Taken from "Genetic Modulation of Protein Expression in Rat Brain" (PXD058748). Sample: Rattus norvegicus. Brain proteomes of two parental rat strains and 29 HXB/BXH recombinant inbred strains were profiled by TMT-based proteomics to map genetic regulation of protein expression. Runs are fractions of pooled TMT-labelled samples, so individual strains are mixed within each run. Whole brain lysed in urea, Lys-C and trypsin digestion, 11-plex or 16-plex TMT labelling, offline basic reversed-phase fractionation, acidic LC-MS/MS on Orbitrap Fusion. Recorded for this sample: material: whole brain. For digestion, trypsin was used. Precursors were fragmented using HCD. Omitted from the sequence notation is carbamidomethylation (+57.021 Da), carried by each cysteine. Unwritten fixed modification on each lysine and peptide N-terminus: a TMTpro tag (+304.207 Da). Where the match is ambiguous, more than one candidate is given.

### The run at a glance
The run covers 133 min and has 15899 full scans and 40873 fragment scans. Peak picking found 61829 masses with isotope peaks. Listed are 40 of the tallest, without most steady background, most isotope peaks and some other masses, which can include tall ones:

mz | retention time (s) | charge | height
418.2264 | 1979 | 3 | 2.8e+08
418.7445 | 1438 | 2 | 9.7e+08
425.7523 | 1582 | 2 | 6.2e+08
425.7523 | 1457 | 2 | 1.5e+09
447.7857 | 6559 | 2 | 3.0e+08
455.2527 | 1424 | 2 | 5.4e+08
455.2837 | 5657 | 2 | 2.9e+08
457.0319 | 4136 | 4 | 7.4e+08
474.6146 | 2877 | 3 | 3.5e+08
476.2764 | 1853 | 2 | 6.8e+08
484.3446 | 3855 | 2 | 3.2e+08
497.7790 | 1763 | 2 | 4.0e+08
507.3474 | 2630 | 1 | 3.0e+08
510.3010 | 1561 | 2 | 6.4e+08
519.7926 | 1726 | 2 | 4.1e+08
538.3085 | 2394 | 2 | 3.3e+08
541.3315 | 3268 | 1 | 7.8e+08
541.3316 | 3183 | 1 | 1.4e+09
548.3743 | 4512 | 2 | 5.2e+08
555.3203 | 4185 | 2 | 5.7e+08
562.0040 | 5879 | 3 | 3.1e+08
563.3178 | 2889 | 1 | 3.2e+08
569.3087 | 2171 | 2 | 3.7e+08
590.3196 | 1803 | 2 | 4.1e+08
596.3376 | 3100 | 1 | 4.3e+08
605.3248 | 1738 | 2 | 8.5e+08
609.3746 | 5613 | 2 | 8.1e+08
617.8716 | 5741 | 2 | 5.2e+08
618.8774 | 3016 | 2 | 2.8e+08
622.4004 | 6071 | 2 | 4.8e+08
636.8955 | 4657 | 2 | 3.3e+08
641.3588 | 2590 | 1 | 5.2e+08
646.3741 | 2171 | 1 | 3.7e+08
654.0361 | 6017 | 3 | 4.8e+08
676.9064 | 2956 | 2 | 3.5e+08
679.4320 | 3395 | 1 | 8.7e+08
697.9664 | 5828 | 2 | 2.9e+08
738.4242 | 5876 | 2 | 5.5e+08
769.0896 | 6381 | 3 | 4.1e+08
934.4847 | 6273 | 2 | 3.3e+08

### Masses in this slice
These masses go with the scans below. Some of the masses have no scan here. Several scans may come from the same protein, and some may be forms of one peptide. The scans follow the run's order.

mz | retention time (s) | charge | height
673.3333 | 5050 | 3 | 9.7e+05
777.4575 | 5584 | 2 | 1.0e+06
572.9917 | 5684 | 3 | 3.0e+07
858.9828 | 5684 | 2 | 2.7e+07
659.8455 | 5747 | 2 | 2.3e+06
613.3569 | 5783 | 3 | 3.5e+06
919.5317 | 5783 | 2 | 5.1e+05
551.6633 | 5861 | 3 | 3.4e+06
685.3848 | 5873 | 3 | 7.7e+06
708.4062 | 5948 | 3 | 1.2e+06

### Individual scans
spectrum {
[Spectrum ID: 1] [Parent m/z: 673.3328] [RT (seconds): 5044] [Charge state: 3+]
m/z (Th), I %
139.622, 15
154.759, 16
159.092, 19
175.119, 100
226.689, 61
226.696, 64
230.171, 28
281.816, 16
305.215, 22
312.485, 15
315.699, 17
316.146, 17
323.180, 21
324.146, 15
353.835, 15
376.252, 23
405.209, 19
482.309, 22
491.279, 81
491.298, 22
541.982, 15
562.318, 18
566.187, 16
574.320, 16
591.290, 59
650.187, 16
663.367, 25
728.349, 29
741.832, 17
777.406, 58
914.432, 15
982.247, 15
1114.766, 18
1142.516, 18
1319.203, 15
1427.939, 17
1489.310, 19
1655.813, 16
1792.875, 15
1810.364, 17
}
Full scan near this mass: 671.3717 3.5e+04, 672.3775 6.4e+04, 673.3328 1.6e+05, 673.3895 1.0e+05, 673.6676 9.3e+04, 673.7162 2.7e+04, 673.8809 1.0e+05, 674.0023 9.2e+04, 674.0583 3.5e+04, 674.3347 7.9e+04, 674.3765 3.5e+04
Best candidate: ADATNVNNWHWTER (99%)
Peaks accounted for: 175.119 [y1+], 405.209 [y3+], 591.290 [y4+], 728.349 [y5+], 914.432 [y6+], 1142.516 [y8+], 376.252 [b1+], 491.279 [b2+], 562.318 [b3+], 663.367 [b4+], 777.406 [b5+], 324.146 [internal WH], 159.092 [immonium W], 305.215 [tag ion]

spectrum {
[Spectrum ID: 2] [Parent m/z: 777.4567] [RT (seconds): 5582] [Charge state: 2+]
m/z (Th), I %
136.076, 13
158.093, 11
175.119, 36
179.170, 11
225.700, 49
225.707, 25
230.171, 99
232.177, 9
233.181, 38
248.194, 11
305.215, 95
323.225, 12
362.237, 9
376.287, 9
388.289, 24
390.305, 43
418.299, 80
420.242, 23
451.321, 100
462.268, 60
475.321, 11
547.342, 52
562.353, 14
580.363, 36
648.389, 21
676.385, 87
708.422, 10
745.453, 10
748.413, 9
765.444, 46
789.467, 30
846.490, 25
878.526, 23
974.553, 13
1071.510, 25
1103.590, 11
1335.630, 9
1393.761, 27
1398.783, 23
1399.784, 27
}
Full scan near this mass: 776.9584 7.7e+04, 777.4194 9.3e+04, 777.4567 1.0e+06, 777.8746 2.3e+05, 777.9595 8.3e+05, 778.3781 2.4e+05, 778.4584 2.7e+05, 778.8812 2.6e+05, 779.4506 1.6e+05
Best candidate: LEELGQEK (99%)
Peaks accounted for: 451.321 [y1+], 580.363 [y2+], 708.422 [y3+], 765.444 [y4+], 878.526 [y5+], 418.299 [b1+], 547.342 [b2+], 676.385 [b3+], 789.467 [b4+], 846.490 [b5+], 974.553 [b6+], 1103.590 [b7+], 562.353 [y2-H2O+], 748.413 [y4-NH3+], 390.305 [a1+], 648.389 [a3+], 305.215 [tag ion]

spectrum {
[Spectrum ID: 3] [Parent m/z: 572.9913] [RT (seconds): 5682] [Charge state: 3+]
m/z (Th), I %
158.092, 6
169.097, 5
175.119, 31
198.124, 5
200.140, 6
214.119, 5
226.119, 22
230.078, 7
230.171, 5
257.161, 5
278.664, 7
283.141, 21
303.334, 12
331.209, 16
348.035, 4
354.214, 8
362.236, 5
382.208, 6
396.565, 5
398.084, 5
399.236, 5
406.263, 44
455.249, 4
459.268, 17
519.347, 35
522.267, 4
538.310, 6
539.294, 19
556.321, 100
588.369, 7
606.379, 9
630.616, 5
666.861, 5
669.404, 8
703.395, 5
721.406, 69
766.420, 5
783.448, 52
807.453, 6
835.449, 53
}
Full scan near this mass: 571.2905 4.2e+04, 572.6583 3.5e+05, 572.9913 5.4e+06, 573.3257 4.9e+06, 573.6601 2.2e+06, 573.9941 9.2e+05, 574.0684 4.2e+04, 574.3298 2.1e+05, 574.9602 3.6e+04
Best candidate: TLSDNVNLPQGVR (99%)
Peaks accounted for: 175.119 [y1+], 331.209 [y3+], 459.268 [y4+], 556.321 [y5+], 278.664 [y5++], 669.404 [y6+], 783.448 [y7+], 406.263 [b1+], 519.347 [b2+], 606.379 [b3+], 721.406 [b4+], 835.449 [b5+], 158.092 [y1-NH3+], 257.161 [y2-NH3+], 539.294 [y5-NH3+], 766.420 [y7-NH3+], 588.369 [b3-H2O+], 703.395 [b4-H2O+], 807.453 [a5+], 198.124 [internal PQ-CO], 214.119 [internal NV], 226.119 [internal PQ], 230.078 [internal DN], 283.141 [internal PQG], 382.208 [internal PQGV]

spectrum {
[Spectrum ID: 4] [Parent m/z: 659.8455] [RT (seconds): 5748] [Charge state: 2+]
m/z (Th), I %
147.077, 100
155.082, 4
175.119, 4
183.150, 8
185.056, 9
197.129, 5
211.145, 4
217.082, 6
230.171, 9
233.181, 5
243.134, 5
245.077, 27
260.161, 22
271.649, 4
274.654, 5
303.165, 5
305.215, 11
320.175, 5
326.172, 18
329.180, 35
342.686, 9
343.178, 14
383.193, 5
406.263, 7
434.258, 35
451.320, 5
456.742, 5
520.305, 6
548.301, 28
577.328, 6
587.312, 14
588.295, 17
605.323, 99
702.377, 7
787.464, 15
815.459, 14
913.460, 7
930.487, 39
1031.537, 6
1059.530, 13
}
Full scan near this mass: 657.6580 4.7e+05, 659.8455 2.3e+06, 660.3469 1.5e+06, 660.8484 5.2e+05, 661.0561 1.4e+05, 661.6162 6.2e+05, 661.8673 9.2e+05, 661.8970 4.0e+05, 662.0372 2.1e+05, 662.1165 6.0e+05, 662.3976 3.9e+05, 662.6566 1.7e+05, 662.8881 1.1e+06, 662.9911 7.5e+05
Best candidate: ENGPLDELQ (99%)
Peaks accounted for: 147.077 [y1+], 260.161 [y2+], 434.258 [b1+], 548.301 [b2+], 605.323 [b3+], 702.377 [b4+], 815.459 [b5+], 930.487 [b6+], 1059.530 [b7+], 243.134 [y2-NH3+], 587.312 [b3-H2O+], 588.295 [b3-NH3+], 913.460 [b6-NH3+], 406.263 [a1+], 520.305 [a2+], 577.328 [a3+], 787.464 [a5+], 1031.537 [a7+], 155.082 [internal GP], 183.150 [internal PL-CO], 211.145 [internal PL], 217.082 [internal DE-CO], 245.077 [internal DE], 326.172 [internal PLD], 383.193 [internal GPLD], 305.215 [tag ion]

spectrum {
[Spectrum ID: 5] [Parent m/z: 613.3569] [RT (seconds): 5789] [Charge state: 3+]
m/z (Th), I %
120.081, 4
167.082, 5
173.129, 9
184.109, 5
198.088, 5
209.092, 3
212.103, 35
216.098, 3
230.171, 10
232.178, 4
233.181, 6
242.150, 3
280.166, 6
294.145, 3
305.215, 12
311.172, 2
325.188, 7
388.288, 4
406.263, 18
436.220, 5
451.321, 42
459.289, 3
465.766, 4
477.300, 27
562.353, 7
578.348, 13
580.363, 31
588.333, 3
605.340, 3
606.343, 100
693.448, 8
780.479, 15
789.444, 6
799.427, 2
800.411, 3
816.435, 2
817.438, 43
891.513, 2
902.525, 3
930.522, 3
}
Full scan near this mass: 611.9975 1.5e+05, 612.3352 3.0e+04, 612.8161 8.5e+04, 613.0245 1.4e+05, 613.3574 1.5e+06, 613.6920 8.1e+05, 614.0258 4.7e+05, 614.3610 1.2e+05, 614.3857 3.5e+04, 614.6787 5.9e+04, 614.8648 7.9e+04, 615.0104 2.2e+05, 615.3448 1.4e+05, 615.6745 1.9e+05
Best candidate: TAEPNLQSLEK (99%)
Peaks accounted for: 451.321 [y1+], 580.363 [y2+], 693.448 [y3+], 780.479 [y4+], 406.263 [b1+], 477.300 [b2+], 606.343 [b3+], 817.438 [b5+], 930.522 [b6+], 562.353 [y2-H2O+], 891.513 [y5-NH3+], 459.289 [b2-H2O+], 588.333 [b3-H2O+], 799.427 [b5-H2O+], 800.411 [b5-NH3+], 578.348 [a3+], 789.444 [a5+], 902.525 [a6+], 184.109 [internal PN-CO], 198.088 [internal QS-H2O], 212.103 [internal PN], 216.098 [internal QS], 242.150 [internal LQ], 325.188 [internal PNL], 305.215 [tag ion]

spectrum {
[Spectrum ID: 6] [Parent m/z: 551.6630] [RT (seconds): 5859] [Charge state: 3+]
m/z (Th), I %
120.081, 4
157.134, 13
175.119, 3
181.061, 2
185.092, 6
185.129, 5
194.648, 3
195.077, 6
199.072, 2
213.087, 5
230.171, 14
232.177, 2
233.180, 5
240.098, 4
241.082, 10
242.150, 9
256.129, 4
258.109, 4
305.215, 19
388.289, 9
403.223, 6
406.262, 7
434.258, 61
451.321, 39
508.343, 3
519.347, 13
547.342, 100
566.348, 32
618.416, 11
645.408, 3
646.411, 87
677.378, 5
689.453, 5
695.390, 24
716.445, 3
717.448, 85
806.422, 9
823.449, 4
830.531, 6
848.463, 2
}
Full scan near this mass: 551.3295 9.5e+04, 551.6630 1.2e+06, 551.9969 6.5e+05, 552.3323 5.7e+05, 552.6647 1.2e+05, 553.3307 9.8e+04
Best candidate: ELVALQEDK (99%)
Peaks accounted for: 451.321 [y1+], 566.348 [y2+], 695.390 [y3+], 823.449 [y4+], 434.258 [b1+], 547.342 [b2+], 646.411 [b3+], 717.448 [b4+], 830.531 [b5+], 677.378 [y3-H2O+], 806.422 [y4-NH3+], 403.223 [y4-H2O++], 406.262 [a1+], 519.347 [a2+], 618.416 [a3+], 689.453 [a4+], 157.134 [internal AL-CO], 185.129 [internal AL], 240.098 [internal QE-H2O], 242.150 [internal LQ], 258.109 [internal QE], 305.215 [tag ion]

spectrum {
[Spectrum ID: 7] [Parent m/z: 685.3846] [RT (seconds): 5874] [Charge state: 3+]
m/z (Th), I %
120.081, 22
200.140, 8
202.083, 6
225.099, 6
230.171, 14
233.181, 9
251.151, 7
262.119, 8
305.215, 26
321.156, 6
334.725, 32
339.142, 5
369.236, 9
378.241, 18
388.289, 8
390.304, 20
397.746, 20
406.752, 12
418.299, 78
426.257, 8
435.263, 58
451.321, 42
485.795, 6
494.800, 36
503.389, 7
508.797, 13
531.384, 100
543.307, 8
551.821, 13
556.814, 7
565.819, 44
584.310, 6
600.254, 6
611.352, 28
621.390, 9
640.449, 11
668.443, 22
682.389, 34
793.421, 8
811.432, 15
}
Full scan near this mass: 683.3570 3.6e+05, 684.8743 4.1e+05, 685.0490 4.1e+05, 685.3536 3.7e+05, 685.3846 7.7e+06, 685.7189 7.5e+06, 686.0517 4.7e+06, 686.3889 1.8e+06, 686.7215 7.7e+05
Best candidate: IIHSGGFNLEACK (99%)
Peaks accounted for: 451.321 [y1+], 611.352 [y2+], 682.389 [y3+], 811.432 [y4+], 418.299 [b1+], 531.384 [b2+], 668.443 [b3+], 334.725 [b3++], 378.241 [b4++], 406.752 [b5++], 435.263 [b6++], 508.797 [b7++], 565.819 [b8++], 793.421 [y4-H2O+], 584.310 [y7-H2O++], 369.236 [b4-H2O++], 397.746 [b5-H2O++], 426.257 [b6-H2O++], 556.814 [b8-H2O++], 390.304 [a1+], 503.389 [a2+], 640.449 [a3+], 202.083 [internal SGG], 225.099 [internal HS], 251.151 [internal IH], 262.119 [internal FN], 339.142 [internal HSGG], 120.081 [immonium F], 305.215 [tag ion]

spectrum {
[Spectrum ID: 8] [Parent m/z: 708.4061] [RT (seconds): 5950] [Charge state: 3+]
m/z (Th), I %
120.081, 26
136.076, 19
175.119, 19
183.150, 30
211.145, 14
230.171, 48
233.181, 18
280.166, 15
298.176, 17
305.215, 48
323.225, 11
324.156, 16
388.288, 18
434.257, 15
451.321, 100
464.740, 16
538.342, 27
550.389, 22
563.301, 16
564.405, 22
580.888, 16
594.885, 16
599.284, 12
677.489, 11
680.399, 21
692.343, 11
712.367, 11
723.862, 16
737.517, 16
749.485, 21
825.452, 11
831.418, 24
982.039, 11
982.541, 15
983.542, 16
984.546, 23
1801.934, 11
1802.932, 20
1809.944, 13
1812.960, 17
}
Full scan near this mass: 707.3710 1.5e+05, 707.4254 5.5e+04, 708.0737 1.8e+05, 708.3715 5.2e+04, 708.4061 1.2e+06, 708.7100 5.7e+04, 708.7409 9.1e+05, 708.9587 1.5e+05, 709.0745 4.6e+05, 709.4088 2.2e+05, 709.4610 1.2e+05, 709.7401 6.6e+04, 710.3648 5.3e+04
Best candidate: EEERPPEFQLLK (99%)
Peaks accounted for: 451.321 [y1+], 564.405 [y2+], 677.489 [y3+], 434.257 [b1+], 563.301 [b2+], 692.343 [b3+], 723.862 [b9++], 831.418 [b4-NH3+], 464.740 [b5-NH3++], 324.156 [internal PPE], 599.284 [internal PPEFQ], 712.367 [internal PPEFQL], 120.081 [immonium F], 305.215 [tag ion]

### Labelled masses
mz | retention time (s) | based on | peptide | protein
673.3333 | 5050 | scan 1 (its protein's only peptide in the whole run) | ADATNVNNWHWTER | Ahsa1 (rests on one peptide)
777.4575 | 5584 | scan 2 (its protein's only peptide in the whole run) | LEELGQEK | Golga4 (rests on one peptide)
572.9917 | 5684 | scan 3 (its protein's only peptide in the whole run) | TLSDNVNLPQGVR | Dclk1 (rests on one peptide)
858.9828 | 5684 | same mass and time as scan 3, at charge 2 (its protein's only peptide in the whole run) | TLSDNVNLPQGVR | Dclk1 (rests on one peptide)
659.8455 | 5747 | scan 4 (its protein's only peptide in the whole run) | ENGPLDELQ | Miga2 (rests on one peptide)
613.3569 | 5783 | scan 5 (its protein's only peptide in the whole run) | TAEPNLQSLEK | Ttyh3 (rests on one peptide)
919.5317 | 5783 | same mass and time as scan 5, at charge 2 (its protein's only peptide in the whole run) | TAEPNLQSLEK | Ttyh3 (rests on one peptide)
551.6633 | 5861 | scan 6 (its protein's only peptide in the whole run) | ELVALQEDK | Slmap (rests on one peptide)
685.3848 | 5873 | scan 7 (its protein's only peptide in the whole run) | IIHSGGFNLEACK | Gnaz (rests on one peptide)
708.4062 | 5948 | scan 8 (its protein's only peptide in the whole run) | EEERPPEFQLLK | Rpap2 (rests on one peptide)